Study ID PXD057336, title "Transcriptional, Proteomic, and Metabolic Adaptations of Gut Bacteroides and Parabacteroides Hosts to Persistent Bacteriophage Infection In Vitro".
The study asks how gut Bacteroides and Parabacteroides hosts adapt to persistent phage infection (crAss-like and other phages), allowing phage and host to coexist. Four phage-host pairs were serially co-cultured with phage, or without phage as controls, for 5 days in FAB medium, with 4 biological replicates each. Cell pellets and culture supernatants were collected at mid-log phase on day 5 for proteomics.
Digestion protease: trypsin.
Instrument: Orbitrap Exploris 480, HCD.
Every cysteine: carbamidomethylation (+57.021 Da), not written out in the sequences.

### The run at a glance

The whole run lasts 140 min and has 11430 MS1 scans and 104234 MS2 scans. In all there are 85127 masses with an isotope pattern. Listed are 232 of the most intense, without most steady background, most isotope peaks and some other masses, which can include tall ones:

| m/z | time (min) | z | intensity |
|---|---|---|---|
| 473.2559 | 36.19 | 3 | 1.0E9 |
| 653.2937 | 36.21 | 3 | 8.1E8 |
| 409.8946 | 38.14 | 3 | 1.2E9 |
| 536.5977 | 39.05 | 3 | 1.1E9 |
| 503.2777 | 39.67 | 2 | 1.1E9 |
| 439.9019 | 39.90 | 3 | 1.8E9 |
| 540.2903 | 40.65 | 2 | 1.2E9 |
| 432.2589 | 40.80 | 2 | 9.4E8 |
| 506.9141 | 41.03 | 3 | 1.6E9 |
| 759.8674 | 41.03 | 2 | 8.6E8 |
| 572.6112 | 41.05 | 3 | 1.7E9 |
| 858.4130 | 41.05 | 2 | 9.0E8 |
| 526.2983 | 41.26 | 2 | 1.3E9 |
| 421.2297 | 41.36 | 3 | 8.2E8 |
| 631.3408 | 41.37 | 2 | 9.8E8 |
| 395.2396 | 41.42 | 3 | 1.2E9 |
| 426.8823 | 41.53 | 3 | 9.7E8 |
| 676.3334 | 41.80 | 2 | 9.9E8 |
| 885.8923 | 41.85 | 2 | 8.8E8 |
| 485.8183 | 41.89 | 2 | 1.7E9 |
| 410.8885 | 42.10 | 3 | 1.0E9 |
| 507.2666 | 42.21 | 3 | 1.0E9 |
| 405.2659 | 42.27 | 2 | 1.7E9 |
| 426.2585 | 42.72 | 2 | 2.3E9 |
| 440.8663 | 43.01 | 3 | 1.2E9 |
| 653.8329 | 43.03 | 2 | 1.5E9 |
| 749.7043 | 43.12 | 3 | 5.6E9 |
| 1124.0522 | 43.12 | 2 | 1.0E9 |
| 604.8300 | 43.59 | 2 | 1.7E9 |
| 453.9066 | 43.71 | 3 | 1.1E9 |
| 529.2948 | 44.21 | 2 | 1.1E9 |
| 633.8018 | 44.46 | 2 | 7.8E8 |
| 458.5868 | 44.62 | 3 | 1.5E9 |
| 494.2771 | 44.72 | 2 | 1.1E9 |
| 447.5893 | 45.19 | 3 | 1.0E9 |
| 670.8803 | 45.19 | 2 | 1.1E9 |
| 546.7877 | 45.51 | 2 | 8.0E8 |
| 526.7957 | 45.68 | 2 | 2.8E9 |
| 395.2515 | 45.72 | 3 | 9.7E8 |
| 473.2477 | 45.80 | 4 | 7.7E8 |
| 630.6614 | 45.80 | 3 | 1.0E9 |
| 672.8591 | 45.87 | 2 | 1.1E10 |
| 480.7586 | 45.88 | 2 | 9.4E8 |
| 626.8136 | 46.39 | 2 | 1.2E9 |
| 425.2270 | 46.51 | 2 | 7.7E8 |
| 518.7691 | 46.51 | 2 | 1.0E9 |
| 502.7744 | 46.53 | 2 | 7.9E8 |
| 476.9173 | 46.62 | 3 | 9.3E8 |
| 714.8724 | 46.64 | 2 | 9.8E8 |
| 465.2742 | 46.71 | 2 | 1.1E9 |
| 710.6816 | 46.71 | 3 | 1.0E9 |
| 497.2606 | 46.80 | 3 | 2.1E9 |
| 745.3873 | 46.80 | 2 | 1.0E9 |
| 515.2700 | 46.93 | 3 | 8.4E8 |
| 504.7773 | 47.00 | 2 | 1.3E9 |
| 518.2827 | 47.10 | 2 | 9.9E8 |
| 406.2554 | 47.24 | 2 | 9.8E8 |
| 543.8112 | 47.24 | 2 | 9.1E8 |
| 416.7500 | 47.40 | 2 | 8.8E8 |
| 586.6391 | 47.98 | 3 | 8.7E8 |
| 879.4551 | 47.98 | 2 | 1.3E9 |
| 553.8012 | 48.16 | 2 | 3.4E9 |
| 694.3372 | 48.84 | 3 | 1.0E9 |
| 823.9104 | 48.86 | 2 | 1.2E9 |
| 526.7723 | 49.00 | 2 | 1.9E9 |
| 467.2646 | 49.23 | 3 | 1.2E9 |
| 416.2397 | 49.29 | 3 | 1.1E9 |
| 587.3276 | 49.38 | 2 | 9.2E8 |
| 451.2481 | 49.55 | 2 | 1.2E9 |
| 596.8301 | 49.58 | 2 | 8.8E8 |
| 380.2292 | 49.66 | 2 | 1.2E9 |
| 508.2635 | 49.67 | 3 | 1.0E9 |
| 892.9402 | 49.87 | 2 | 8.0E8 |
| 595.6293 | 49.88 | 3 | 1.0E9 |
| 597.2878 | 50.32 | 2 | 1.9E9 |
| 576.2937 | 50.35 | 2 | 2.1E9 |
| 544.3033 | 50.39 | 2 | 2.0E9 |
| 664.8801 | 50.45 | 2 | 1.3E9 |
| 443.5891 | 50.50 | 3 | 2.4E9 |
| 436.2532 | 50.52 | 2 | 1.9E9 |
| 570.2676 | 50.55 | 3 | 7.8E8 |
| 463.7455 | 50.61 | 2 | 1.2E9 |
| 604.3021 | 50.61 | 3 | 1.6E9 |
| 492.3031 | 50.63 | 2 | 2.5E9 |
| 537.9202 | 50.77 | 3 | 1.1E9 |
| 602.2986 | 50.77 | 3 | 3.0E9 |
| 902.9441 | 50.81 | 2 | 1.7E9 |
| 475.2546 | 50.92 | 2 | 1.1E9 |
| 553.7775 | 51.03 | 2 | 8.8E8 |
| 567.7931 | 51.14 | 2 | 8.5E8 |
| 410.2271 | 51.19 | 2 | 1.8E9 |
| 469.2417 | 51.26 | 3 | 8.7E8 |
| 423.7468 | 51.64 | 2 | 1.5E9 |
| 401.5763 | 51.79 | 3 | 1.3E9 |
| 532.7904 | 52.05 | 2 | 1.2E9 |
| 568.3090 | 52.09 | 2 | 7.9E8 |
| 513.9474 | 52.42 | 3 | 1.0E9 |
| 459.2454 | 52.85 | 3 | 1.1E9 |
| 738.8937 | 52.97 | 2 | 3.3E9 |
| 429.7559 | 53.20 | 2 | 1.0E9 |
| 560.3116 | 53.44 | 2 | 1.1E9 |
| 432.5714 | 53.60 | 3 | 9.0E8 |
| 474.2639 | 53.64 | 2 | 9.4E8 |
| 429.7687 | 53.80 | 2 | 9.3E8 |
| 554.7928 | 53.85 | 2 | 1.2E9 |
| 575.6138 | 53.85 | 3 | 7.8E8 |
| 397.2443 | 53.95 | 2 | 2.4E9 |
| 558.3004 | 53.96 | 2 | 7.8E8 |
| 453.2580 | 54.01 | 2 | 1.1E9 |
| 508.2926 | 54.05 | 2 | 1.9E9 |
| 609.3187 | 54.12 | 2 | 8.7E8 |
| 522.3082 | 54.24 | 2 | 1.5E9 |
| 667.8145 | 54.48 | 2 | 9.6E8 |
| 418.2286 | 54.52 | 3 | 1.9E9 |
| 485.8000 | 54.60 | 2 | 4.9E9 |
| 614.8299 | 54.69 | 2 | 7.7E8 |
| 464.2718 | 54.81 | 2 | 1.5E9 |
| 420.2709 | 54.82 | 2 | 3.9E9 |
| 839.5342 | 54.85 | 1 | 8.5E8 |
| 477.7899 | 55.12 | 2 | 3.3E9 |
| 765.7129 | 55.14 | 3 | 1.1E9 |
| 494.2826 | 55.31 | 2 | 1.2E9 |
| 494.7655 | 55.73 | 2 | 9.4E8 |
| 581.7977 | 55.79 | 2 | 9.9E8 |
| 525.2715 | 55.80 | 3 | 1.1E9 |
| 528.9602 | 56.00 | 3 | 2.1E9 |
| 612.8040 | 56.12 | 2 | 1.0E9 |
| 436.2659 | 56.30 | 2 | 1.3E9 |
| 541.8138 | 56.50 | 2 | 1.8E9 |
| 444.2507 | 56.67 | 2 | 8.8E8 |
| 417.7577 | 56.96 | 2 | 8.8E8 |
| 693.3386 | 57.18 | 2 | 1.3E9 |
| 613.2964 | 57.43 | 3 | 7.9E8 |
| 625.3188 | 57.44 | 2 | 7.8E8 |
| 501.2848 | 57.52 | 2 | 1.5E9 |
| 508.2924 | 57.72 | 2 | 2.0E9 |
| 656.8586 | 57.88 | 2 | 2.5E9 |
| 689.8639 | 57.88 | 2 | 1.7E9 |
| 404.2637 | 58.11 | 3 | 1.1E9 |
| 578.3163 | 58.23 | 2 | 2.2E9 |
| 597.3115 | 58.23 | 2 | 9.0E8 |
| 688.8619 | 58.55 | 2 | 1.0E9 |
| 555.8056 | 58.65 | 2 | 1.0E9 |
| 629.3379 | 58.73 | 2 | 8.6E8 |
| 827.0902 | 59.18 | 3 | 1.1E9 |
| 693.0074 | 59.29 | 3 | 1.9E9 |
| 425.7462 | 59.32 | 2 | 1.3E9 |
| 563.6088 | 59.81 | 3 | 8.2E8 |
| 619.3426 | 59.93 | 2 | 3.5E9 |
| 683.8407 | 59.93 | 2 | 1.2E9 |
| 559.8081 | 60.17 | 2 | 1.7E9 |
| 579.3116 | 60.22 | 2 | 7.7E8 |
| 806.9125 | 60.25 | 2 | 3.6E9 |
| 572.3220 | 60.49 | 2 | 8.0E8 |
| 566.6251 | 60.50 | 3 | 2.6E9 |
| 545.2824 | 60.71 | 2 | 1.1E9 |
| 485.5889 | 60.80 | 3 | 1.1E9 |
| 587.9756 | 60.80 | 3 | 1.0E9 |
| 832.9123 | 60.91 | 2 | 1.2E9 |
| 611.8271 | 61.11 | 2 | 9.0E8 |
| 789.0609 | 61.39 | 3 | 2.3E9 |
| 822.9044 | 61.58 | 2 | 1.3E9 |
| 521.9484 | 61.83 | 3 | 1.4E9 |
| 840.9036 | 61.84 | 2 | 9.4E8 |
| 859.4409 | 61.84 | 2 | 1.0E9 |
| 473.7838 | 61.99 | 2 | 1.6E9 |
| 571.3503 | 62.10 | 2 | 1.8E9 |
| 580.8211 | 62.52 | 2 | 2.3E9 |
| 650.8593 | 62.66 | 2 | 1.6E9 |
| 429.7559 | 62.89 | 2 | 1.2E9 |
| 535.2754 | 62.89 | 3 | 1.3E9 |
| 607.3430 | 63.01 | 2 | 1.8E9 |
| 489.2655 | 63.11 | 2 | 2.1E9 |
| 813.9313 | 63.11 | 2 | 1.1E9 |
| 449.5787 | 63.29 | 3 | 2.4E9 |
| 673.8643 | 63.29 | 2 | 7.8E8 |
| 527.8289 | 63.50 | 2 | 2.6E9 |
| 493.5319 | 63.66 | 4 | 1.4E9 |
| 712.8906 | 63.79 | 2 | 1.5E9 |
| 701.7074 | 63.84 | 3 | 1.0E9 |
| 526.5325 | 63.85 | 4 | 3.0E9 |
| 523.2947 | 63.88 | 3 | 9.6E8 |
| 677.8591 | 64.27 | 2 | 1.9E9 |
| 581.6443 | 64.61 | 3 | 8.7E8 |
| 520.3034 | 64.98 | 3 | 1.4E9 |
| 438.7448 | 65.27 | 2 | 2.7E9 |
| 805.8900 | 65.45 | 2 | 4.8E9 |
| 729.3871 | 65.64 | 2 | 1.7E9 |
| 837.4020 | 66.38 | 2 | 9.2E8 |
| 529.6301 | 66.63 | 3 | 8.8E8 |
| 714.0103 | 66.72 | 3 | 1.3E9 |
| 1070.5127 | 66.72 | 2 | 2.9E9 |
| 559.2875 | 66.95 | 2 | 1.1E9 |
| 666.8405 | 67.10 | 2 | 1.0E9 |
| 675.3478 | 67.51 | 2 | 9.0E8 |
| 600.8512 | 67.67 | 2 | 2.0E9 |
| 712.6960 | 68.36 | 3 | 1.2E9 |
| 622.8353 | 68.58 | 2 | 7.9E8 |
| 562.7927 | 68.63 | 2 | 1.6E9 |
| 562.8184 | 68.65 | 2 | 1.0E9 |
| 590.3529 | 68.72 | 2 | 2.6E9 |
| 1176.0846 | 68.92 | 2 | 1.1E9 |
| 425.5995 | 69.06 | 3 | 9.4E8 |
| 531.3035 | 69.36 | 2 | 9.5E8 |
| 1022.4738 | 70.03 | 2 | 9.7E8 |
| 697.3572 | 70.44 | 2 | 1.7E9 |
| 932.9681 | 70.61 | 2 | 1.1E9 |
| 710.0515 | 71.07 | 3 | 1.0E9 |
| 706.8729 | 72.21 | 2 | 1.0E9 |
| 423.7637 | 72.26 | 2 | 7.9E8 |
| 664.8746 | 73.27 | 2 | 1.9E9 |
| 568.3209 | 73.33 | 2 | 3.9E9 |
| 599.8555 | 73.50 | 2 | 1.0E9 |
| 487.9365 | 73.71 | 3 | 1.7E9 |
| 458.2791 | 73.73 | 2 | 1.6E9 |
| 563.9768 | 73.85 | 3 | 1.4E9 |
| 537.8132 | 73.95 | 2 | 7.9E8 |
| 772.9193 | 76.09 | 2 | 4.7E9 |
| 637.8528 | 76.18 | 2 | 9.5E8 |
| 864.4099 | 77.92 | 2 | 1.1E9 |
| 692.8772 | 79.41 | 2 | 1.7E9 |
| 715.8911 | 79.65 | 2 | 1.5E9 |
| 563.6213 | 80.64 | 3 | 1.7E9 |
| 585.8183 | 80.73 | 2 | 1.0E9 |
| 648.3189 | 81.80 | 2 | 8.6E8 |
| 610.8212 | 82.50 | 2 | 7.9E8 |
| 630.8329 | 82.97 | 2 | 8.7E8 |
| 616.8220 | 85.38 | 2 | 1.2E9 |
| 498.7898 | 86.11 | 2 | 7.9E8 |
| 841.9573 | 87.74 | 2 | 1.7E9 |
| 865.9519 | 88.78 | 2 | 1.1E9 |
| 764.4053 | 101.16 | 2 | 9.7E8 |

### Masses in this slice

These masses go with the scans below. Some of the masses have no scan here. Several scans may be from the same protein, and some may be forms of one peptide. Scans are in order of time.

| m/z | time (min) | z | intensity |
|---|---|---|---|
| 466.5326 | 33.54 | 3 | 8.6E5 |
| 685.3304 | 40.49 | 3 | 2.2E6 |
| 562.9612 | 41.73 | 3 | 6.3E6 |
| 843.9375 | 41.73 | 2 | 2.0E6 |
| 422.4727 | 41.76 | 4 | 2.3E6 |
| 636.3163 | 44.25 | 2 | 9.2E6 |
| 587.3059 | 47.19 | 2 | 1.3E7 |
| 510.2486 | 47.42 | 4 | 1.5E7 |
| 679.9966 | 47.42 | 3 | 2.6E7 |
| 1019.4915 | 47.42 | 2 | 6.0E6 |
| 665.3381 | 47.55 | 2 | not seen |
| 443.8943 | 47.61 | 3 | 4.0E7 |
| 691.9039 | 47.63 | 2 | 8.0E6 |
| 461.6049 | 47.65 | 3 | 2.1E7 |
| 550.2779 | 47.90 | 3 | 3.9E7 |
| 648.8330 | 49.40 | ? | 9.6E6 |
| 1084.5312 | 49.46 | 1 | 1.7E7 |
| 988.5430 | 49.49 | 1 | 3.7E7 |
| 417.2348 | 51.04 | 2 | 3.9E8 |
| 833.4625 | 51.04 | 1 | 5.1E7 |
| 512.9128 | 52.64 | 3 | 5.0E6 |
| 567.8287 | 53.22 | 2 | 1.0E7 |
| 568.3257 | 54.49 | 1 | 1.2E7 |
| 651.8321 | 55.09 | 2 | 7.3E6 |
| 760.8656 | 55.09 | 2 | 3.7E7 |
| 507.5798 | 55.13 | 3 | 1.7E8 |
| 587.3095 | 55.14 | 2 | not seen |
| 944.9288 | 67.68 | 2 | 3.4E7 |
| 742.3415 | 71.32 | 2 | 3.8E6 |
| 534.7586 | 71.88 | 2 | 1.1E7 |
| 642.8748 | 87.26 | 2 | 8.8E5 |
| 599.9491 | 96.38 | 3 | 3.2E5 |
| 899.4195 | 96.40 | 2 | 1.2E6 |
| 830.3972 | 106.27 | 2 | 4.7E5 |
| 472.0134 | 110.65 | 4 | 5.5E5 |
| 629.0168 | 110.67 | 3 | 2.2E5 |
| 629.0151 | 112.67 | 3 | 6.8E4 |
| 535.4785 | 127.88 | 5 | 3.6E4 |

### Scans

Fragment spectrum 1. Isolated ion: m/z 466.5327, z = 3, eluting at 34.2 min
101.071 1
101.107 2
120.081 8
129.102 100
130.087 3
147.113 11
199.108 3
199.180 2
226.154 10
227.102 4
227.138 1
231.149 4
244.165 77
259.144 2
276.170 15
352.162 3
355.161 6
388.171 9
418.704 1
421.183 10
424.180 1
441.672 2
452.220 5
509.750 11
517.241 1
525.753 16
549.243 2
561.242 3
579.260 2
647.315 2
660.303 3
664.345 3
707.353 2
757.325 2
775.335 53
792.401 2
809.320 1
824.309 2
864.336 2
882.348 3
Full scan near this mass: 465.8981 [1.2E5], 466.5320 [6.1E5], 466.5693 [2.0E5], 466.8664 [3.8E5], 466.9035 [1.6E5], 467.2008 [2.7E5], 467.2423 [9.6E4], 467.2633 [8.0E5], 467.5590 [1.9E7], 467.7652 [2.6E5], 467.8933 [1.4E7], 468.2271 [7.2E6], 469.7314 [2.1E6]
Putative peptide: no confident match

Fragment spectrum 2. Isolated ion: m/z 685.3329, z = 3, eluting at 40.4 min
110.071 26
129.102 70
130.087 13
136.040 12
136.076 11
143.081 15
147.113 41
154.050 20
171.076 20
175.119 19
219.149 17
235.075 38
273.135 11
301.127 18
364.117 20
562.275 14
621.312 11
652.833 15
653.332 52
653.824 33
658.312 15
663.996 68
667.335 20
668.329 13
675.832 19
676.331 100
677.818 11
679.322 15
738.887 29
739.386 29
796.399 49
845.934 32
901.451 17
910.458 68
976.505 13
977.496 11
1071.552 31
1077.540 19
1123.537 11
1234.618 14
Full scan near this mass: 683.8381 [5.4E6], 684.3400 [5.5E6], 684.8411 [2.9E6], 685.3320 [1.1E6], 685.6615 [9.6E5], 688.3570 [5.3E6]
Putative peptide: SM(+15.99)EVDGKEIEIDRSNSTK
P(correct): 0.90
From: Porin family protein (DWX27_03710, A0A3E4KXZ2, Bacteroides intestinalis)
Interpreted peaks:
- y1, 147.113
- y13^2, 738.887
- y14^2, 796.399
- y15^2, 845.934
- y16^2, 910.458
- b2, 235.075
- b3, 364.117
- y1-H2O, 129.102
- y1-NH3, 130.087
- y16-H2O^2, 901.451
- b2-CH4SO, 171.076
- precursor-CH4SO^3, 663.996
- precursor-H2O^3, 679.322
- y13^2 M+1, 739.386

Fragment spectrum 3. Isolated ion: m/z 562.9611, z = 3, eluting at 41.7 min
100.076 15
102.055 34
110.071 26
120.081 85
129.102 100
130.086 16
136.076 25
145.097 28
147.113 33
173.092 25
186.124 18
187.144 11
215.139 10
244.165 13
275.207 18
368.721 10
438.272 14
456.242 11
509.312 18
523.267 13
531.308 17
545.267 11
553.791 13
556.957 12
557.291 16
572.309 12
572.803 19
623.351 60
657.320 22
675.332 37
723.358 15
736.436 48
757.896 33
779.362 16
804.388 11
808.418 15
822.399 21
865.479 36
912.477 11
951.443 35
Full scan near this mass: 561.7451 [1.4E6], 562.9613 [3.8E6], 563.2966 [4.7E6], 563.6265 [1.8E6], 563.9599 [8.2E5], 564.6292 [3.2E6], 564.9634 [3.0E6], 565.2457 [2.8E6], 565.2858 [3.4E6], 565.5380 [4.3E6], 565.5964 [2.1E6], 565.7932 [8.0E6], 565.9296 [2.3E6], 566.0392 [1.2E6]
Putative peptide: ATGKSETFEINAYKK
P(correct): 0.99
From: 3-isopropylmalate dehydratase small subunit (leuD, A0A414L7V0, Bacteroides intestinalis)
Interpreted peaks:
- y1, 147.113
- y2, 275.207
- y3, 438.272
- y4, 509.312
- y5, 623.351
- y6, 736.436
- y6^2, 368.721
- y7, 865.479
- y13^2, 757.896
- y14^2, 808.418
- b2, 173.092
- b7, 675.332
- b8, 822.399
- b9, 951.443
- y1-H2O, 129.102
- y1-NH3, 130.086
- b7-H2O, 657.320
- b8-H2O, 804.388
- a2, 145.097
- precursor-H2O^3, 556.957
- int. GK, 186.124
- E immonium, 102.055
- F immonium, 120.081
- Y immonium, 136.076
- precursor-H2O^3 M+1, 557.291

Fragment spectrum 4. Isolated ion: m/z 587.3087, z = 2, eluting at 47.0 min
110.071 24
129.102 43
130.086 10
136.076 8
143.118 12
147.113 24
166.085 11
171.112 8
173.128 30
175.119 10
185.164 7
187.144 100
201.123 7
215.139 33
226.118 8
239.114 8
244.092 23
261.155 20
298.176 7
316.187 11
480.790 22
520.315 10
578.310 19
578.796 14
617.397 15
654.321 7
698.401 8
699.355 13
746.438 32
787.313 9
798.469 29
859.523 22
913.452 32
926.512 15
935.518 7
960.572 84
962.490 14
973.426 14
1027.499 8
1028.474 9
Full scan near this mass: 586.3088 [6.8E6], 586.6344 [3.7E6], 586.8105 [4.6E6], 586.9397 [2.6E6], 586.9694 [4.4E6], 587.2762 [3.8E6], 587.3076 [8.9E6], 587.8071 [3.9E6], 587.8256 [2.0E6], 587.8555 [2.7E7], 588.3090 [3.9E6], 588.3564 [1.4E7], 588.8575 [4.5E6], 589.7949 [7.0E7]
Putative peptide: not identified

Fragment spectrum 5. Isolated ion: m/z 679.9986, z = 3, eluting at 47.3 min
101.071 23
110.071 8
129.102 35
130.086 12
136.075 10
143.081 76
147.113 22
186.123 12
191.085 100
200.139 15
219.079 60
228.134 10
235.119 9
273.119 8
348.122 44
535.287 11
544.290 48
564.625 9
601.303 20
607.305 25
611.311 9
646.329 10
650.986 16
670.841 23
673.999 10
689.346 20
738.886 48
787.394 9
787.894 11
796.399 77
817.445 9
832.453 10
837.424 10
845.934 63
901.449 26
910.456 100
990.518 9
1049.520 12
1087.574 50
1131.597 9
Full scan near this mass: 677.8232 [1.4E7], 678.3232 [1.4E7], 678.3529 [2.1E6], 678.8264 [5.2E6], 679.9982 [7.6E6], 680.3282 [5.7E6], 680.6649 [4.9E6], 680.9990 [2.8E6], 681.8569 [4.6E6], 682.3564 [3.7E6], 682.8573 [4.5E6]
Against scan 2, the neutral mass is about 16.00 Da lighter. The peaks in common include scan 2's y1, y13^2, y14^2, y15^2 and y16^2. Shifted by that mass: that scan's b3 to 348.122.
Putative peptide: SMEVDGKEIEIDRSNSTK
P(correct): 0.90
From: Porin family protein (DWX27_03710, A0A3E4KXZ2, Bacteroides intestinalis)
Interpreted peaks:
- y1, 147.113
- y9, 1049.520
- y11^2, 646.329
- y13^2, 738.886
- y14^2, 796.399
- y15^2, 845.934
- y16^2, 910.456
- y16^3, 607.305
- y17^3, 650.986
- b2, 219.079
- b3, 348.122
- y1-H2O, 129.102
- y1-NH3, 130.086
- y14-H2O^2, 787.394
- y15-NH3^2, 837.424
- y16-H2O^2, 901.449
- a2, 191.085
- precursor-H2O^3, 673.999
- int. GK, 186.123
- y14-H2O^2 M+1, 787.894
Probably co-isolated: SGQPGTSTNLEIR [z=2] - b3 273.119, y7 832.453, y9 990.518, y10 1087.574

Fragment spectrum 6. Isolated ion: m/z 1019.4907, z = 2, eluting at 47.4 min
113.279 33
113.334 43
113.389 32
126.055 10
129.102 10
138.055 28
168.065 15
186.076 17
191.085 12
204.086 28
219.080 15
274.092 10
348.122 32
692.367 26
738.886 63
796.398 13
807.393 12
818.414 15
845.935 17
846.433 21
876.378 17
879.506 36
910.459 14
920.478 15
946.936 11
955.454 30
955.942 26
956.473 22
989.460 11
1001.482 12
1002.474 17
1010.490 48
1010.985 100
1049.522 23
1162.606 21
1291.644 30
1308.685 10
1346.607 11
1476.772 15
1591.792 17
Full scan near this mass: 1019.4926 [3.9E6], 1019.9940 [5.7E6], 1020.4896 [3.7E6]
Same neutral mass as scan 5, at another charge and at about the same time. Recurring here: that scan's b2, b3, y9, y13^2, y14^2, y15^2 and y16^2.
Putative peptide: SMEVDGKEIEIDRSNSTK
P(correct): 0.99
From: Porin family protein (DWX27_03710, A0A3E4KXZ2, Bacteroides intestinalis)
Interpreted peaks:
- y6, 692.367
- y7, 807.393
- y8, 920.478
- y9, 1049.522
- y10, 1162.606
- y11, 1291.644
- y13, 1476.772
- y13^2, 738.886
- y14, 1591.792
- y14^2, 796.398
- y15^2, 845.935
- y16^2, 910.459
- b2, 219.080
- b3, 348.122
- b8, 876.378
- b9, 989.460
- b12, 1346.607
- y1-H2O, 129.102
- a2, 191.085
- precursor-H2O^2, 1010.490
- precursor-NH3^2, 1010.985
- y15^2 M+1, 846.433

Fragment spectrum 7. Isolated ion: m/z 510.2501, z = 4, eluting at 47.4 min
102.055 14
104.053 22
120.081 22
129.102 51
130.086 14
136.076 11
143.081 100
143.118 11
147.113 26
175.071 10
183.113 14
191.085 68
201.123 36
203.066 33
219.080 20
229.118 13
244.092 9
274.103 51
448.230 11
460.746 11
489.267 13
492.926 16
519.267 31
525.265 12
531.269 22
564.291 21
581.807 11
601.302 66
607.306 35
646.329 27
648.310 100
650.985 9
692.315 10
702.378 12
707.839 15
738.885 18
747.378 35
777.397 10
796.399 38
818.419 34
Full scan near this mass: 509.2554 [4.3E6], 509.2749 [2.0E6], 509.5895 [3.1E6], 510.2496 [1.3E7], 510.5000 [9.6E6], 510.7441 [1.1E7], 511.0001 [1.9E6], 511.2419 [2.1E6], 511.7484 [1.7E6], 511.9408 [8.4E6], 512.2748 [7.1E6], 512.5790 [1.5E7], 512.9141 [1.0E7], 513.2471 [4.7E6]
The same neutral mass as scan 5, in a different charge state and at about the same time. Recurring here: that scan's b2, y1, y11^2, y13^2, y14^2, y16^3 and y17^3.
Putative peptide: SMEVDGKEIEIDRSNSTK
P(correct): 0.99
From: Porin family protein (DWX27_03710, A0A3E4KXZ2, Bacteroides intestinalis)
Interpreted peaks:
- y1, 147.113
- y8^2, 460.746
- y9^2, 525.265
- y10^2, 581.807
- y11^2, 646.329
- y13^2, 738.885
- y13^3, 492.926
- y14^2, 796.399
- y14^3, 531.269
- y15^3, 564.291
- y16^3, 607.306
- y17^3, 650.985
- b2, 219.080
- y1-H2O, 129.102
- y1-NH3, 130.086
- a2, 191.085
- E immonium, 102.055
- M immonium, 104.053
Probably co-isolated: SDAVEASWR [z=2] - b2 203.066, b3 274.103, y3 448.230, y4 519.267, y5 648.310, y6 747.378, y7 818.419

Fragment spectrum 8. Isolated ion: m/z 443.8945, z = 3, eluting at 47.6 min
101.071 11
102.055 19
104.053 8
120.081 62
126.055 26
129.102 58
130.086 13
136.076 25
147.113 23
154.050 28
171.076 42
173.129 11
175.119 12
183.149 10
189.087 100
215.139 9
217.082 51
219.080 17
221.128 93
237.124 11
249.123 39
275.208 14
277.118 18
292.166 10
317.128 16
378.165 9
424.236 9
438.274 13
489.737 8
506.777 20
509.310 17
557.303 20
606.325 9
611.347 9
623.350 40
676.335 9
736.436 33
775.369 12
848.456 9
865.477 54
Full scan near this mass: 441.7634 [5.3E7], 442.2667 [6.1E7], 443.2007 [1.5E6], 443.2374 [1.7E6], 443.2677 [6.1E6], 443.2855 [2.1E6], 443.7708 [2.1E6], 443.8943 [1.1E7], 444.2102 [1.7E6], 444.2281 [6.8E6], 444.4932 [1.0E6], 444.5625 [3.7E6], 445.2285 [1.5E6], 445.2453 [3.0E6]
Relative to scan 3, the neutral mass is about 357.20 Da lighter. The peaks in common include that scan's y1, y2, y3, y4, y5, y6 and y7.
Putative peptide: SETFEINAYKK
P(correct): 0.99
From: 3-isopropylmalate dehydratase small subunit (leuD, A0A414L7V0, Bacteroides intestinalis)
Interpreted peaks:
- y1, 147.113
- y2, 275.208
- y3, 438.274
- y4, 509.310
- y5, 623.350
- y6, 736.436
- y7, 865.477
- y8^2, 506.777
- y9^2, 557.303
- b2, 217.082
- y1-H2O, 129.102
- y1-NH3, 130.086
- y5-NH3, 606.325
- y7-NH3, 848.456
- y7-H2O^2, 424.236
- a2, 189.087
- int. TF-CO, 221.128
- int. TF, 249.123
- int. FE, 277.118
- int. YK, 292.166
- int. ETF, 378.165
- E immonium, 102.055
- F immonium, 120.081
- Y immonium, 136.076

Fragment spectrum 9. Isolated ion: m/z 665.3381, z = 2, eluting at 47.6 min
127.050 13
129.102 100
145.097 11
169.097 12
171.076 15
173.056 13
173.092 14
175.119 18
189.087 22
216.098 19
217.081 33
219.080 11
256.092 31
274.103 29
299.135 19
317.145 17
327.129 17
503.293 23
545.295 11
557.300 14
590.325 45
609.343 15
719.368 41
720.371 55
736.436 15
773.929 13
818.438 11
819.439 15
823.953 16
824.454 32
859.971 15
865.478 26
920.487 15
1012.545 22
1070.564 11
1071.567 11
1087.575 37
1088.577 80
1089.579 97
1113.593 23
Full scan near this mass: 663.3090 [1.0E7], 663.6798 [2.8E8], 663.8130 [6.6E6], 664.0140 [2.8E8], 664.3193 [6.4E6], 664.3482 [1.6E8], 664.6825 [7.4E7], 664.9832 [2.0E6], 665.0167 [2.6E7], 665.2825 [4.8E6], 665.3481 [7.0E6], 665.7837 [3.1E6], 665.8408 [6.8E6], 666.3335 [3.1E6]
Same neutral mass as scan 8, in a different charge state and at about the same time. Recurring here: scan 8's b2, y6, y7 and y9^2.
Putative peptide: SETFEINAYKK
P(correct): 0.90
From: 3-isopropylmalate dehydratase small subunit (leuD, A0A414L7V0, Bacteroides intestinalis)
Interpreted peaks:
- y6, 736.436
- y7, 865.478
- y8, 1012.545
- y9, 1113.593
- y9^2, 557.300
- b2, 217.081
- y1-H2O, 129.102
- a2, 189.087

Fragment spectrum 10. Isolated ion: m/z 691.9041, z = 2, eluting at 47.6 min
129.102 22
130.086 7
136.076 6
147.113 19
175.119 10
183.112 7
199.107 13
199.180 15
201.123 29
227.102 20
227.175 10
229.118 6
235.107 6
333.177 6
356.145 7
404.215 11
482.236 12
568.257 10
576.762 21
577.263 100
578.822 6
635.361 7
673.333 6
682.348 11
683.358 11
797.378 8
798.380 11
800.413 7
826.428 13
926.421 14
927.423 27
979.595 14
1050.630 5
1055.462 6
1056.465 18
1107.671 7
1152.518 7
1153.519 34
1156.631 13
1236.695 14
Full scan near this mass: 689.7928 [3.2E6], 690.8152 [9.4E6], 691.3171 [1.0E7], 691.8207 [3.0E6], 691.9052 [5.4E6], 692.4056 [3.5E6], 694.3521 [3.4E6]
Putative peptide: IILSRPAVEAGEK
P(correct): 0.99
From: PhoH-like protein (DWZ32_10480, A0AB37M9G8, Bacteroides intestinalis)
Interpreted peaks:
- y1, 147.113
- y3, 333.177
- y4, 404.215
- y8, 800.413
- y11, 1156.631
- y11^2, 578.822
- y12^2, 635.361
- b2, 227.175
- b9, 979.595
- b10, 1050.630
- b12, 1236.695
- y1-H2O, 129.102
- y1-NH3, 130.086
- a2, 199.180
Probably co-isolated: EVPEEDTVGYSR [z=2] - y1 175.119, b2 229.118, y4 482.236, y6 682.348, y7 797.378, y8 926.421, y9 1055.462, y10 1152.518

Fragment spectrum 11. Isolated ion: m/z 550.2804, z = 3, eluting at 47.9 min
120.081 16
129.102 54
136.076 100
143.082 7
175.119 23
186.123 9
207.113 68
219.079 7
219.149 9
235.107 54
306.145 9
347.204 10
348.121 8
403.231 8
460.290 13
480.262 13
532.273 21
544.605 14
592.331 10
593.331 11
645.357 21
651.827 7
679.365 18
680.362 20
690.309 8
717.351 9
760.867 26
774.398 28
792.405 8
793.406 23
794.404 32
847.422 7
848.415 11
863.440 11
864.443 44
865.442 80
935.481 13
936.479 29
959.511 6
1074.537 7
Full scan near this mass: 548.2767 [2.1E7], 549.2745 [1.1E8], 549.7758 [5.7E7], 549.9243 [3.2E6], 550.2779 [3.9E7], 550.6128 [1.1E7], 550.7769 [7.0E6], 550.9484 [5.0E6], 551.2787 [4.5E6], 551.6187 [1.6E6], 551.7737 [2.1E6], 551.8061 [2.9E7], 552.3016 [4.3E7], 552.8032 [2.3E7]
Putative peptide: KSMEVDGKEIEIDR
P(correct): 0.99
From: Porin family protein (DWX27_03710, A0A3E4KXZ2, Bacteroides intestinalis)
Interpreted peaks:
- y1, 175.119
- y3, 403.231
- y4, 532.273
- y5, 645.357
- y6, 774.398
- y8, 959.511
- y8^2, 480.262
- y9, 1074.537
- y11^2, 651.827
- y12^2, 717.351
- y13^2, 760.867
- b6, 690.309
- precursor-NH3^3, 544.605
- int. SME, 348.121

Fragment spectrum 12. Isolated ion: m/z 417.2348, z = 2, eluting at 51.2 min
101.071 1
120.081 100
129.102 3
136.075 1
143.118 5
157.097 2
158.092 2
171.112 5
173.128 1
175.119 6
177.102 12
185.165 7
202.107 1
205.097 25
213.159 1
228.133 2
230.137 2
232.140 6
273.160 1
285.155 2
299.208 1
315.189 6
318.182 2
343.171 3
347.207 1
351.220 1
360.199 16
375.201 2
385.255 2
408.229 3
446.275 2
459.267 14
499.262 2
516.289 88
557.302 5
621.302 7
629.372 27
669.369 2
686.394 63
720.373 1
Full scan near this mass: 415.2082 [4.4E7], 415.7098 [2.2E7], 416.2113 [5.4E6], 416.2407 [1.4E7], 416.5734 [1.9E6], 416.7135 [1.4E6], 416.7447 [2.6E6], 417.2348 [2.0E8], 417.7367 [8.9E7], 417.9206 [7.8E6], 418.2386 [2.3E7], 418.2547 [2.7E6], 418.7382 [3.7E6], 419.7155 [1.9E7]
Putative peptide: FGLGVQGR
P(correct): 0.99
From: Porin family protein (DWX27_03710, A0A3E4KXZ2, Bacteroides intestinalis)
Interpreted peaks:
- y1, 175.119
- y2, 232.140
- y3, 360.199
- y4, 459.267
- y4^2, 230.137
- y5, 516.289
- y6, 629.372
- y6^2, 315.189
- y7, 686.394
- b2, 205.097
- b3, 318.182
- b4, 375.201
- y1-NH3, 158.092
- y3-NH3, 343.171
- y5-NH3, 499.262
- y7-NH3, 669.369
- a2, 177.102
- a4, 347.207
- precursor-H2O^2, 408.229
- int. GV-CO, 129.102
- int. GL-CO, 143.118
- int. GV, 157.097
- int. GL, 171.112
- int. VQ, 228.133
- int. GVQ, 285.155
- Q immonium, 101.071
- F immonium, 120.081

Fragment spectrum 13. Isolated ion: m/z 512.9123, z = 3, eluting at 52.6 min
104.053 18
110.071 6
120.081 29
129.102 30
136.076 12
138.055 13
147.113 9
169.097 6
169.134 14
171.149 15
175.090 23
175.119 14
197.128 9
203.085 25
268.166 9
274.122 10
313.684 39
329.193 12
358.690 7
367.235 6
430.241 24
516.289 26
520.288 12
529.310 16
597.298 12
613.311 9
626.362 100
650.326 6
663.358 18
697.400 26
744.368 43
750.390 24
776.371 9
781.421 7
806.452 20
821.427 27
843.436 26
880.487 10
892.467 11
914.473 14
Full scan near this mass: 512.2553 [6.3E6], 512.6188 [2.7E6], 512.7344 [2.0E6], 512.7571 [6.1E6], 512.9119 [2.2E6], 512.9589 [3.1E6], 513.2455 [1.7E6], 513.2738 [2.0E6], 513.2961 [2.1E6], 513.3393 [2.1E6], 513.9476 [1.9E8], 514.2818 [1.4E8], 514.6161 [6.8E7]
Putative peptide: SM(+15.99)EVDGKEIEIDR
P(correct): 0.60
From: Porin family protein (DWX27_03710, A0A3E4KXZ2, Bacteroides intestinalis), if the peptide is right
Interpreted peaks:
- y1, 175.119
- M immonium, 104.053
Probably co-isolated: MAASFGGGIGR [z=2] - b2 203.085, b3 274.122, y6 516.289, y7 663.358, y8 750.390, y9 821.427, y10 892.467

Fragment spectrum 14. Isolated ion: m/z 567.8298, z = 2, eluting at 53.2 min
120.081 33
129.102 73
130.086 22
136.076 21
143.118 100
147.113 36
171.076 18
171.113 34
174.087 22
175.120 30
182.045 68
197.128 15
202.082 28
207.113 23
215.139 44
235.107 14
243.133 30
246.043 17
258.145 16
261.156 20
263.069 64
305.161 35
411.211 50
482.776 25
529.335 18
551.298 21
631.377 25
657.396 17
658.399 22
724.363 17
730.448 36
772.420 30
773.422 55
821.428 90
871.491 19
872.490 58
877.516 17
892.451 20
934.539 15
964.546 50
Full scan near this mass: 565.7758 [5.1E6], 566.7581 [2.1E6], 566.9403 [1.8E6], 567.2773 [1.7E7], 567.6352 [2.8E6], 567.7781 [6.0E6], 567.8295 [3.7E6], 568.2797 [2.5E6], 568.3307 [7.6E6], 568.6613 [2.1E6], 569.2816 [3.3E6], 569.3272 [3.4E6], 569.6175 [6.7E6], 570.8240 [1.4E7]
Putative peptide: GISFVELNKK
P(correct): 0.99
From: PhoH-like protein (DWZ32_10480, A0AB37M9G8, Bacteroides intestinalis)
Interpreted peaks:
- y1, 147.113
- y5, 631.377
- y6, 730.448
- y7, 877.516
- y8, 964.546
- y8^2, 482.776
- b2, 171.113
- b3, 258.145
- y1-H2O, 129.102
- y1-NH3, 130.086
- a2, 143.118
- F immonium, 120.081
Probably co-isolated: DM(+15.99)VDGAPSVVK [z=2] - b2 263.069, y5 529.335, y7 657.396, y8 772.420, y9 871.491

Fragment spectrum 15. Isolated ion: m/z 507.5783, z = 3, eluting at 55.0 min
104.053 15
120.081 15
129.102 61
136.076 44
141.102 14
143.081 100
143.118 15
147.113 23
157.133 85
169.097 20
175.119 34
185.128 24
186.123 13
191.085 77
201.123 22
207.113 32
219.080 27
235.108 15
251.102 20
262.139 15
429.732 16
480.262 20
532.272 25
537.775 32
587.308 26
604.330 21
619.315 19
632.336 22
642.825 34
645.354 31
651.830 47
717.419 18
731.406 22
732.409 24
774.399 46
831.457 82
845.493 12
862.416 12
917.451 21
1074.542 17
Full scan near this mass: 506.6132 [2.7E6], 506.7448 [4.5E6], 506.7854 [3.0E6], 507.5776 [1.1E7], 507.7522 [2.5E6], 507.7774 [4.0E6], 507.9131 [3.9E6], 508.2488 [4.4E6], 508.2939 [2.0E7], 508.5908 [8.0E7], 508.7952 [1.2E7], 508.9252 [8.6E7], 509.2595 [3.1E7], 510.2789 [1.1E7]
Compared with scan 11, the neutral mass is about 128.11 Da lighter. The peaks in common include that scan's y1, y4, y5, y6, y8^2, y9 and y11^2.
Putative peptide: SMEVDGKEIEIDR
P(correct): 0.99
From: Porin family protein (DWX27_03710, A0A3E4KXZ2, Bacteroides intestinalis)
Interpreted peaks:
- y1, 175.119
- y4, 532.272
- y5, 645.354
- y6, 774.399
- y8^2, 480.262
- y9, 1074.542
- y9^2, 537.775
- y10^2, 587.308
- y11^2, 651.830
- b2, 219.080
- y11-H2O^2, 642.825
- a2, 191.085
- M immonium, 104.053

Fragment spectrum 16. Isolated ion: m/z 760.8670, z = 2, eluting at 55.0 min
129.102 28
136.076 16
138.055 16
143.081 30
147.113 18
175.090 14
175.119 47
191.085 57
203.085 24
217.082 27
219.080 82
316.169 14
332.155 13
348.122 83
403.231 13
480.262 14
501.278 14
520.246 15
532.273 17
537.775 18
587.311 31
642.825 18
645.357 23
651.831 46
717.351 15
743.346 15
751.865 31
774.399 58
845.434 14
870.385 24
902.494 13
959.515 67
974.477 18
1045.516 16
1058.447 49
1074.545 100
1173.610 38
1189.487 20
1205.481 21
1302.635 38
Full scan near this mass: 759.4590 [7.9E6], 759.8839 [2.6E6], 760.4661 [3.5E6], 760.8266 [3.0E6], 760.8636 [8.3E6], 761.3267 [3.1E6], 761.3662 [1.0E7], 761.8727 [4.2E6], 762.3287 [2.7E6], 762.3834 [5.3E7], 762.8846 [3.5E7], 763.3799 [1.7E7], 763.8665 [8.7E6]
The same neutral mass as scan 15, in a different charge state and at about the same time. Shared peaks include scan 15's y4, y5, y6, y8^2, y9, y9^2, y10^2 and y11^2.
Putative peptide: SMEVDGKEIEIDR
P(correct): 0.99
From: Porin family protein (DWX27_03710, A0A3E4KXZ2, Bacteroides intestinalis)
Interpreted peaks:
- y1, 175.119
- y3, 403.231
- y4, 532.273
- y5, 645.357
- y6, 774.399
- y7, 902.494
- y8, 959.515
- y8^2, 480.262
- y9, 1074.545
- y9^2, 537.775
- y10, 1173.610
- y10^2, 587.311
- y11^2, 651.831
- y12^2, 717.351
- b2, 219.080
- b3, 348.122
- y11-H2O^2, 642.825
- a2, 191.085
- precursor-H2O^2, 751.865
Probably co-isolated: AMIM(+15.99)GMSSEAGYEK [z=2] - y1 147.113, b2 203.085, b3 316.169, y8 870.385, y10 1058.447, y11 1205.481

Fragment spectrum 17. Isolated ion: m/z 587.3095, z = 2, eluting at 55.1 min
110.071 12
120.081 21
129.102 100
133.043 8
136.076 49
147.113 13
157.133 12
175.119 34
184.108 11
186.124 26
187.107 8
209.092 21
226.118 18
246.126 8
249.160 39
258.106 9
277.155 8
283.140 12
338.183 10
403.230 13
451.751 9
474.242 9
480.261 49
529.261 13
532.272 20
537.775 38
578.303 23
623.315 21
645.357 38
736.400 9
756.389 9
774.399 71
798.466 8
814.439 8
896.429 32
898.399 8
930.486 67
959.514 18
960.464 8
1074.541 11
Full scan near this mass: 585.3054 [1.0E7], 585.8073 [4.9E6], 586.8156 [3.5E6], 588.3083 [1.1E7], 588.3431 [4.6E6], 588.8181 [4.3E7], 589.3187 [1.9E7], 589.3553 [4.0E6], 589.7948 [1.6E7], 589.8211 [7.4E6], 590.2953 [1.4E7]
Relative to scan 15, this peptide measures about 347.11 Da lighter. Recurring here: scan 15's y1, y4, y5, y6, y8^2, y9 and y9^2.
Putative peptide: VDGKEIEIDR
P(correct): 0.99
From: Porin family protein (DWX27_03710, A0A3E4KXZ2, Bacteroides intestinalis)
Interpreted peaks:
- y1, 175.119
- y3, 403.230
- y4, 532.272
- y5, 645.357
- y6, 774.399
- y7^2, 451.751
- y8, 959.514
- y8^2, 480.261
- y9, 1074.541
- y9^2, 537.775
- b5, 529.261
- y6-H2O, 756.389
- a2, 187.107
- precursor-H2O^2, 578.303

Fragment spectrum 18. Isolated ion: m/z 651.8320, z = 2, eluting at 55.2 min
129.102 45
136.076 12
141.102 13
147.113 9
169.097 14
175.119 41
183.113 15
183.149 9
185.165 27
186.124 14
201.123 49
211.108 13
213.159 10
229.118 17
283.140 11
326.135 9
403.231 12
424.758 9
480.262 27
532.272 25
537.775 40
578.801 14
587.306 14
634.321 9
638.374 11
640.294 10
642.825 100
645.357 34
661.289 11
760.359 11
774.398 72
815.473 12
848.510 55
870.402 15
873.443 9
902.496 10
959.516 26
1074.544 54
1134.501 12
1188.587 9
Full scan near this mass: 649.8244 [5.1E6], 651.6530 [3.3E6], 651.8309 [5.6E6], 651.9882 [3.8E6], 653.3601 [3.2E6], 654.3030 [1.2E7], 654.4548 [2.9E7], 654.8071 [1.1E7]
Compared with scan 17, the neutral mass is about 129.05 Da heavier. Shared peaks include that scan's y3, y4, y5, y6, y8, y8^2, y9 and y9^2.
Putative peptide: EVDGKEIEIDR
P(correct): 0.99
From: Porin family protein (DWX27_03710, A0A3E4KXZ2, Bacteroides intestinalis)
Interpreted peaks:
- y1, 175.119
- y3, 403.231
- y4, 532.272
- y5, 645.357
- y6, 774.398
- y7, 902.496
- y8, 959.516
- y8^2, 480.262
- y9, 1074.544
- y9^2, 537.775
- y10^2, 587.306
- b2, 229.118
- y10-NH3^2, 578.801
- b2-H2O, 211.108
- b3-H2O, 326.135
- b6-H2O, 640.294
- a2, 201.123
- precursor-H2O^2, 642.825
- int. GK, 186.124

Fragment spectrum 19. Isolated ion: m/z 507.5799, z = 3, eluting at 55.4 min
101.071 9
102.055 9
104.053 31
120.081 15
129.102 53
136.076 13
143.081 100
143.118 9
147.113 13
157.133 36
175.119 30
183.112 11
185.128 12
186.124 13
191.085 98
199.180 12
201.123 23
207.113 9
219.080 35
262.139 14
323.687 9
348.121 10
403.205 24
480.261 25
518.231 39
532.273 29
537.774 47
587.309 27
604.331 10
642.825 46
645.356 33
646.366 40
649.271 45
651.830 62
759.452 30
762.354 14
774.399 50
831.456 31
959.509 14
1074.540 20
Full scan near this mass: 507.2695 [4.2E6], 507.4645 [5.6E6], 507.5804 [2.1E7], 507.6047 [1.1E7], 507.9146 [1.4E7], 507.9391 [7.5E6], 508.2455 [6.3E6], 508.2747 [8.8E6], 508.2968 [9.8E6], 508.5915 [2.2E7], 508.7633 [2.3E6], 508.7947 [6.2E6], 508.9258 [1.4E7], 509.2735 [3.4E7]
Same neutral mass as scan 16, at another charge and at about the same time. Recurring here: scan 16's y5, y6, y8, y8^2, y9, y9^2, y10^2 and y11^2.
Putative peptide: SMEVDGKEIEIDR
P(correct): 0.99
From: Porin family protein (DWX27_03710, A0A3E4KXZ2, Bacteroides intestinalis)
Interpreted peaks:
- y1, 175.119
- y4, 532.273
- y5, 645.356
- y6, 774.399
- y8, 959.509
- y8^2, 480.261
- y9, 1074.540
- y9^2, 537.774
- y10^2, 587.309
- y11^2, 651.830
- b2, 219.080
- b3, 348.121
- y11-H2O^2, 642.825
- a2, 191.085
- int. GK, 186.124
- E immonium, 102.055
- M immonium, 104.053

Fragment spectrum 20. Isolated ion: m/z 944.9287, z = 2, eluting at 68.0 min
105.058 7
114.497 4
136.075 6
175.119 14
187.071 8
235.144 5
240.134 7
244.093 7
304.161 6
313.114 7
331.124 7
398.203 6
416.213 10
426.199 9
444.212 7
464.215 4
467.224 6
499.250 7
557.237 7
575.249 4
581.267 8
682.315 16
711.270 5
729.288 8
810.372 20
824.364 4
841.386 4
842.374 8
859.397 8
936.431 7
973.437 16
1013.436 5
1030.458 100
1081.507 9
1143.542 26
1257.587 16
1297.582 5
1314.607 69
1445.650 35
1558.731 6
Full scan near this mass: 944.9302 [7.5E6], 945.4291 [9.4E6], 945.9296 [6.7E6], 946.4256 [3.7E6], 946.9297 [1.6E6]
Putative peptide: GEGSLMGNIGYQTNYER
P(correct): 0.99
From: Porin family protein (DWX27_03710, A0A3E4KXZ2, Bacteroides intestinalis)
Interpreted peaks:
- y1, 175.119
- y2, 304.161
- y3, 467.224
- y4, 581.267
- y5, 682.315
- y6, 810.372
- y7, 973.437
- y8, 1030.458
- y9, 1143.542
- y10, 1257.587
- y11, 1314.607
- y12, 1445.650
- y13, 1558.731
- b2, 187.071
- b3, 244.093
- b4, 331.124
- b5, 444.212
- b6, 575.249
- b9, 859.397
- y8-NH3, 1013.436
- y11-NH3, 1297.582
- b4-H2O, 313.114
- b5-H2O, 426.199
- b6-H2O, 557.237
- b8-NH3, 729.288
- b9-H2O, 841.386
- b9-NH3, 842.374
- a5, 416.213
- Y immonium, 136.075

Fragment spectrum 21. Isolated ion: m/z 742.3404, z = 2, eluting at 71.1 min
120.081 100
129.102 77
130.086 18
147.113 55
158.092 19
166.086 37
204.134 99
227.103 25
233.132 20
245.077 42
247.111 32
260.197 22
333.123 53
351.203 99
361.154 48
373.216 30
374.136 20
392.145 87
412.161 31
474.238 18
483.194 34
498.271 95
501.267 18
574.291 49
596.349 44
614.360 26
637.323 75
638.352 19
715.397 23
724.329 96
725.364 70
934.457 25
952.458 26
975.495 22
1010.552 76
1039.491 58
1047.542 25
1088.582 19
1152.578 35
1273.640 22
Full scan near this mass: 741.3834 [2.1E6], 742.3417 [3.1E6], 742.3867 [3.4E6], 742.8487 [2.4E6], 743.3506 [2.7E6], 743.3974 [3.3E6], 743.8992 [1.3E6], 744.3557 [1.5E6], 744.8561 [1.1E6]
Putative peptide: unassigned

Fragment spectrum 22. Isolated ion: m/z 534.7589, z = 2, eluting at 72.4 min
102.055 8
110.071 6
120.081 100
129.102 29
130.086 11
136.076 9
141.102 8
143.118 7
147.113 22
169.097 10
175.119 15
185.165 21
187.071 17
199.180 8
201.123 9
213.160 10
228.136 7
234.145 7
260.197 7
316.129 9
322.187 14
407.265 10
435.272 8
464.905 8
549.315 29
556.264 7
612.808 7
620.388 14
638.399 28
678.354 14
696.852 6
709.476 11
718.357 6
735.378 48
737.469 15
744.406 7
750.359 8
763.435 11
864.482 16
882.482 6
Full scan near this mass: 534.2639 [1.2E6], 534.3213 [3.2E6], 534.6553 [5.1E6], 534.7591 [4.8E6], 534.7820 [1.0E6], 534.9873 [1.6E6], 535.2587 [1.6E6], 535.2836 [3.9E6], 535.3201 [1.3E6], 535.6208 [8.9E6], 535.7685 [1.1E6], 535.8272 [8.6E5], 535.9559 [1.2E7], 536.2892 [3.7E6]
Putative peptide: EGFGENLFR
P(correct): 0.99
From: 3-isopropylmalate dehydratase small subunit (leuD, A0A414L7V0, Bacteroides intestinalis)
Interpreted peaks:
- y1, 175.119
- y2, 322.187
- y3, 435.272
- y4, 549.315
- y5, 678.354
- y6, 735.378
- b2, 187.071
- y6-NH3, 718.357
- b3-H2O, 316.129
- a1, 102.055
- int. NL, 228.136
- F immonium, 120.081
Probably co-isolated: ILRPASVTDQIFIK [z=3] - y1 147.113, y2 260.197, y3 407.265, b6 638.399, b7 737.469, y6 763.435, y7 864.482

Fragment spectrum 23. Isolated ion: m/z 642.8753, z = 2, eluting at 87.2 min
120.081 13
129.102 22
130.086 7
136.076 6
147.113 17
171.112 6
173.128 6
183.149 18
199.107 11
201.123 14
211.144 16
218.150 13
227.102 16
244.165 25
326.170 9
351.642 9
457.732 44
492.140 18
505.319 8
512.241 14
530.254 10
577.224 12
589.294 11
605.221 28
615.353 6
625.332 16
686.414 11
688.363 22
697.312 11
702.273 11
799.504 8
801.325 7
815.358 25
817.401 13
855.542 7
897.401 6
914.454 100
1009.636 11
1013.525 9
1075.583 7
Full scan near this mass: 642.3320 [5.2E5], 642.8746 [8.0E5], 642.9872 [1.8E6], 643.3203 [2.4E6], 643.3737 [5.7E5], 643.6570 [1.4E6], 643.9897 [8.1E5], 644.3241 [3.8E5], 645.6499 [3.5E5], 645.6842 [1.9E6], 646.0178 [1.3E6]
Putative peptide: TSSPLITLIDPK
P(correct): 0.90
From: Glycosyl hydrolase family 92 (BILFYP9_00369, A0A6N2R0R2, Bacteroides intestinalis)
Interpreted peaks:
- y1, 147.113
- y2, 244.165
- y6, 686.414
- y7, 799.504
- y9, 1009.636
- y9^2, 505.319
- y1-H2O, 129.102
- y1-NH3, 130.086
Probably co-isolated: M(+15.99)DNDIPLVVPEVNAADAK [z=3] - y2 218.150, b4 492.140, y6 589.294, b5 605.221, y7 688.363, b7 815.358, y10 1013.525

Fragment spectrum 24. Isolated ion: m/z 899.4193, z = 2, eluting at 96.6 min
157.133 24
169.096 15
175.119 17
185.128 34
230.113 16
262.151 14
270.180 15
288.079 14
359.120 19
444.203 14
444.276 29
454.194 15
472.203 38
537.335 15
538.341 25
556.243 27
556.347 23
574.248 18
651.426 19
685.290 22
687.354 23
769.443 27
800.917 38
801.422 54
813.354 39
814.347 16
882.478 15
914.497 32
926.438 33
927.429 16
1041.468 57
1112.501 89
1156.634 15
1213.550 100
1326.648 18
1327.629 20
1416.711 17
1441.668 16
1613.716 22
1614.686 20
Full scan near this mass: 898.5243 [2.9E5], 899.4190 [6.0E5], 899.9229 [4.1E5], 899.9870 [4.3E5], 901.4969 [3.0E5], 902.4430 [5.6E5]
Putative peptide: IAGDDLTADIQEYMSR
P(correct): 0.99
From: Cell shape-determining protein MreB (mreB, A0A139KVH6, Bacteroides intestinalis)
Interpreted peaks:
- y1, 175.119
- y2, 262.151
- y5, 685.290
- y6, 813.354
- y7, 926.438
- y8, 1041.468
- y9, 1112.501
- y10, 1213.550
- y12, 1441.668
- y14, 1613.716
- b2, 185.128
- b5, 472.203
- b5-H2O, 454.194
- a2, 157.133
- int. AGDD, 359.120

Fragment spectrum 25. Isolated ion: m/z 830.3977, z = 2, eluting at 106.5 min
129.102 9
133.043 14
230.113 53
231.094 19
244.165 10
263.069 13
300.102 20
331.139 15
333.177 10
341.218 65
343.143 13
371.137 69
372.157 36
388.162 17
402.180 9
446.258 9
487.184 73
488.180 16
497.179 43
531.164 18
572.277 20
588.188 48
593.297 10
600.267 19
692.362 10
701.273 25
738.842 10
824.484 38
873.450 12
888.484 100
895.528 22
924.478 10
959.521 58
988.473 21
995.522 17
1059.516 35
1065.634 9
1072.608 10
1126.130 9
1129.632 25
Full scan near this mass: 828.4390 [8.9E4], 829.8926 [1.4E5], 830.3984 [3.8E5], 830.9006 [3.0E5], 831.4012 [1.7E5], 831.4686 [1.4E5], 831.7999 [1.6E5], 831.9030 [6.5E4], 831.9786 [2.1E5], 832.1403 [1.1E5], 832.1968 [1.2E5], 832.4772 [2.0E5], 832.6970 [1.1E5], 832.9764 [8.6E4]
Putative peptide: unassigned

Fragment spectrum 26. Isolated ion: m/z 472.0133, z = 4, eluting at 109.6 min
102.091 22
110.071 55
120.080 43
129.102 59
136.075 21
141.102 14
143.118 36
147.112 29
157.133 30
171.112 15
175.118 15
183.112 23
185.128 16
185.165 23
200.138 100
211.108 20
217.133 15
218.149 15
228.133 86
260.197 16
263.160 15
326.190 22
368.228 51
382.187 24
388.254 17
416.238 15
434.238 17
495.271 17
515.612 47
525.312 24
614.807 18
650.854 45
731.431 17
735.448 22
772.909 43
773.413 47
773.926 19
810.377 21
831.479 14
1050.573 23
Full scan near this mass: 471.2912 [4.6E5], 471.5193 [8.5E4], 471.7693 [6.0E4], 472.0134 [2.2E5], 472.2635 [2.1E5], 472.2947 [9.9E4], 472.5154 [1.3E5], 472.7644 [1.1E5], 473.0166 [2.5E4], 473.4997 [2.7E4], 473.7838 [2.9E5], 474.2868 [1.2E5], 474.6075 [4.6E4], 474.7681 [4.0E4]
Putative peptide: INIPFHIAEDPLHAVAK
P(correct): 0.99
From: Cell shape-determining protein MreB (mreB, A0A139KVH6, Bacteroides intestinalis)
Interpreted peaks:
- y1, 147.112
- y2, 218.149
- y4, 388.254
- y5, 525.312
- y5^2, 263.160
- y7, 735.448
- y7^2, 368.228
- y12^2, 650.854
- y12^3, 434.238
- y14^2, 772.909
- y14^3, 515.612
- b2, 228.133
- y1-H2O, 129.102
- b2-NH3, 211.108
- a2, 200.138
- int. AV-CO, 143.118
- int. IA-CO, 157.133
- int. AV, 171.112
- int. IA, 185.128
- int. PFH, 382.187
- int. IPFH, 495.271
- H immonium, 110.071
- F immonium, 120.080
- y14^2 M+1, 773.413

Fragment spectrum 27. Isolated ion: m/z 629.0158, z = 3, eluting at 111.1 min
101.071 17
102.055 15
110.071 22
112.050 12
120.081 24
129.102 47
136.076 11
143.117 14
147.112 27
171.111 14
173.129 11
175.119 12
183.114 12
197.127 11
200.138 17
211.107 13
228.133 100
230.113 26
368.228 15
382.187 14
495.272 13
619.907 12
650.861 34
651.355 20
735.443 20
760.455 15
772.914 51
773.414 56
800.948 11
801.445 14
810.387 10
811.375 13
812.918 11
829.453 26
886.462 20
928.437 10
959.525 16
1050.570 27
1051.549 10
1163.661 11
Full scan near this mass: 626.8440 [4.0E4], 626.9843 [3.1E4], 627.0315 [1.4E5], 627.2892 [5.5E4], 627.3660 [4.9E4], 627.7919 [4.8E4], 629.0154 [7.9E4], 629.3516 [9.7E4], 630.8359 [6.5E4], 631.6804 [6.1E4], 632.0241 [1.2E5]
The same neutral mass as scan 26, at another charge. Shared peaks include that scan's b2, y1, y7, y7^2, y12^2 and y14^2.
Putative peptide: INIPFHIAEDPLHAVAK
P(correct): 0.99
From: Cell shape-determining protein MreB (mreB, A0A139KVH6, Bacteroides intestinalis)
Interpreted peaks:
- y1, 147.112
- y7, 735.443
- y7^2, 368.228
- y10, 1050.570
- y11, 1163.661
- y12^2, 650.861
- y14^2, 772.914
- y15^2, 829.453
- y16^2, 886.462
- b2, 228.133
- y1-H2O, 129.102
- b2-NH3, 211.107
- a2, 200.138
- int. AV-CO, 143.117
- int. AV, 171.111
- int. PFH, 382.187
- int. IPFH, 495.272
- E immonium, 102.055
- H immonium, 110.071
- F immonium, 120.081
- y14^2 M+1, 773.414

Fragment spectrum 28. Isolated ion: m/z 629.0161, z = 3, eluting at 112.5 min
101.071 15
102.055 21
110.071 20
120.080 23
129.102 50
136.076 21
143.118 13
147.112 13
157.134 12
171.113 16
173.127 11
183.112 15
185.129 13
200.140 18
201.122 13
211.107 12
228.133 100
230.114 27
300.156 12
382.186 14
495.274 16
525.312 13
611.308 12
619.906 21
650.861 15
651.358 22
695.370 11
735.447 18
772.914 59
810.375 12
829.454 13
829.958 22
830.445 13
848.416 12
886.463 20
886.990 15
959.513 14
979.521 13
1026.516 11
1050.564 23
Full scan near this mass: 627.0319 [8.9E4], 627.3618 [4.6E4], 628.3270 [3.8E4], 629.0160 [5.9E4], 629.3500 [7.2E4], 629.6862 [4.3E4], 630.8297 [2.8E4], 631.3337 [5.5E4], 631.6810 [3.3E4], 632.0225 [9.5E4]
The same precursor as scan 27. Recurring here: that scan's b2, y1, y7, y10, y12^2, y14^2, y15^2 and y16^2.
Putative peptide: INIPFHIAEDPLHAVAK
P(correct): 0.99
From: Cell shape-determining protein MreB (mreB, A0A139KVH6, Bacteroides intestinalis)
Interpreted peaks:
- y1, 147.112
- y5, 525.312
- y7, 735.447
- y9, 979.521
- y10, 1050.564
- y12^2, 650.861
- y14^2, 772.914
- y15^2, 829.454
- y16^2, 886.463
- b2, 228.133
- y1-H2O, 129.102
- y2-NH3, 201.122
- b2-NH3, 211.107
- a2, 200.140
- int. AV-CO, 143.118
- int. IA-CO, 157.134
- int. AV, 171.113
- int. IA, 185.129
- int. PFH, 382.186
- E immonium, 102.055
- H immonium, 110.071
- F immonium, 120.080
- y12^2 M+1, 651.358
- y15^2 M+1, 829.958

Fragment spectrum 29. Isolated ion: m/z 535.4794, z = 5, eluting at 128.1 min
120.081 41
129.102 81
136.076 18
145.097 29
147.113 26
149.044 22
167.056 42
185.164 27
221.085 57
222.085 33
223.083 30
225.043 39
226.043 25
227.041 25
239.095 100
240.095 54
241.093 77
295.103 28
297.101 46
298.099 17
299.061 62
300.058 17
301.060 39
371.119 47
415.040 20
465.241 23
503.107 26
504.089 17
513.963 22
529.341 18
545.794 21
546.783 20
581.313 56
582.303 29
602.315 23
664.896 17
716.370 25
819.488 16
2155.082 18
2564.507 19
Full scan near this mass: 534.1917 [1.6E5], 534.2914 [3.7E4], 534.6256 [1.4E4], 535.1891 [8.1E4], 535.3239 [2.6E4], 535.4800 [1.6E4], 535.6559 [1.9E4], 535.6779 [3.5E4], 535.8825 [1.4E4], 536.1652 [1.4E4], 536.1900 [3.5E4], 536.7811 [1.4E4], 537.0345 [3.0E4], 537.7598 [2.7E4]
Putative peptide: no reliable match

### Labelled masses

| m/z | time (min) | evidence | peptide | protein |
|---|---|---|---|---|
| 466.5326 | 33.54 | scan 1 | no label | - |
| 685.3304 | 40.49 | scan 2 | SM(+15.99)EVDGKEIEIDRSNSTK | Porin family protein (A0A3E4KXZ2) |
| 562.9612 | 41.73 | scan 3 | ATGKSETFEINAYKK | leuD |
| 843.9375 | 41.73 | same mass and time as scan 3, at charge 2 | ATGKSETFEINAYKK | leuD |
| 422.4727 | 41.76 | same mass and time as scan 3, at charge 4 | ATGKSETFEINAYKK | leuD |
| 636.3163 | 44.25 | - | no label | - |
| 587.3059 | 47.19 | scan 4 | no label | - |
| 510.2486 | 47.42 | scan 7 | SMEVDGKEIEIDRSNSTK | Porin family protein (A0A3E4KXZ2) |
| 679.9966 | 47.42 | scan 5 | SMEVDGKEIEIDRSNSTK | Porin family protein (A0A3E4KXZ2) |
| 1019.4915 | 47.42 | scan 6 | SMEVDGKEIEIDRSNSTK | Porin family protein (A0A3E4KXZ2) |
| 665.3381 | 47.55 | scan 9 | SETFEINAYKK | leuD |
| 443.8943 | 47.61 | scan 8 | SETFEINAYKK | leuD |
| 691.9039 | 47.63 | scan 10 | IILSRPAVEAGEK | PhoH-like protein (A0AB37M9G8) |
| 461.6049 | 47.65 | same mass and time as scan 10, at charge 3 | IILSRPAVEAGEK | PhoH-like protein (A0AB37M9G8) |
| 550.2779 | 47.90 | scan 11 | KSMEVDGKEIEIDR | Porin family protein (A0A3E4KXZ2) |
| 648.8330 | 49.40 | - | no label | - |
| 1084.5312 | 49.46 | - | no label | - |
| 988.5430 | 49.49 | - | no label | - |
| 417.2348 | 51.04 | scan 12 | FGLGVQGR | Porin family protein (A0A3E4KXZ2) |
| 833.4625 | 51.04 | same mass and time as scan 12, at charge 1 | FGLGVQGR | Porin family protein (A0A3E4KXZ2) |
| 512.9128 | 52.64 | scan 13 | SM(+15.99)EVDGKEIEIDR (uncertain) | Porin family protein (A0A3E4KXZ2), if the peptide is right |
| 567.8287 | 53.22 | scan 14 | GISFVELNKK | PhoH-like protein (A0AB37M9G8) |
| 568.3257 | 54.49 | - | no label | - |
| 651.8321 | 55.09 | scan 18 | EVDGKEIEIDR | Porin family protein (A0A3E4KXZ2) |
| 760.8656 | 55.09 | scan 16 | SMEVDGKEIEIDR | Porin family protein (A0A3E4KXZ2) |
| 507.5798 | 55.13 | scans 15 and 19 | SMEVDGKEIEIDR | Porin family protein (A0A3E4KXZ2) |
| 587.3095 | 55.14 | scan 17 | VDGKEIEIDR | Porin family protein (A0A3E4KXZ2) |
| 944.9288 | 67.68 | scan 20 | GEGSLMGNIGYQTNYER | Porin family protein (A0A3E4KXZ2) |
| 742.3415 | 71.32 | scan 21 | no label | - |
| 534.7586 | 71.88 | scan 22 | EGFGENLFR | leuD |
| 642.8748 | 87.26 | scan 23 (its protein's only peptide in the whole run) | TSSPLITLIDPK | Glycosyl hydrolase family 92 (A0A6N2R0R2) (rests on one peptide) |
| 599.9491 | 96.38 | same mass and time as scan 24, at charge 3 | IAGDDLTADIQEYMSR | mreB |
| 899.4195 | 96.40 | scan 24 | IAGDDLTADIQEYMSR | mreB |
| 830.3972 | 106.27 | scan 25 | no label | - |
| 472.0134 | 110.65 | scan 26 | INIPFHIAEDPLHAVAK | mreB |
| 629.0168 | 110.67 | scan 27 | INIPFHIAEDPLHAVAK | mreB |
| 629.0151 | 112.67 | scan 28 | INIPFHIAEDPLHAVAK | mreB |
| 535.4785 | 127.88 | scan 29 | no label | - |

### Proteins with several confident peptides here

- Scans 2, 5, 6, 7, 11, 12, 15, 16, 17, 18, 19 and 20: 7 peptides of Porin family protein (DWX27_03710, A0A3E4KXZ2, Bacteroides intestinalis). These scans cover residues 24-48 and 110-128 of its 171 residues. Scan 13 may belong here too.
- Scans 3, 8, 9 and 22: 3 peptides of 3-isopropylmalate dehydratase small subunit (leuD, A0A414L7V0, Bacteroides intestinalis). These scans cover residues 37-45 and 154-168 of its 197 residues.
- Scans 10 and 14: 2 peptides of PhoH-like protein (DWZ32_10480, A0AB37M9G8, Bacteroides intestinalis). These scans cover residues 154-166 and 282-291 of its 333 residues.
- Scans 24, 26, 27 and 28: 2 peptides of Cell shape-determining protein MreB (mreB, A0A139KVH6, Bacteroides intestinalis). These scans cover residues 182-197 and 307-323 of its 340 residues.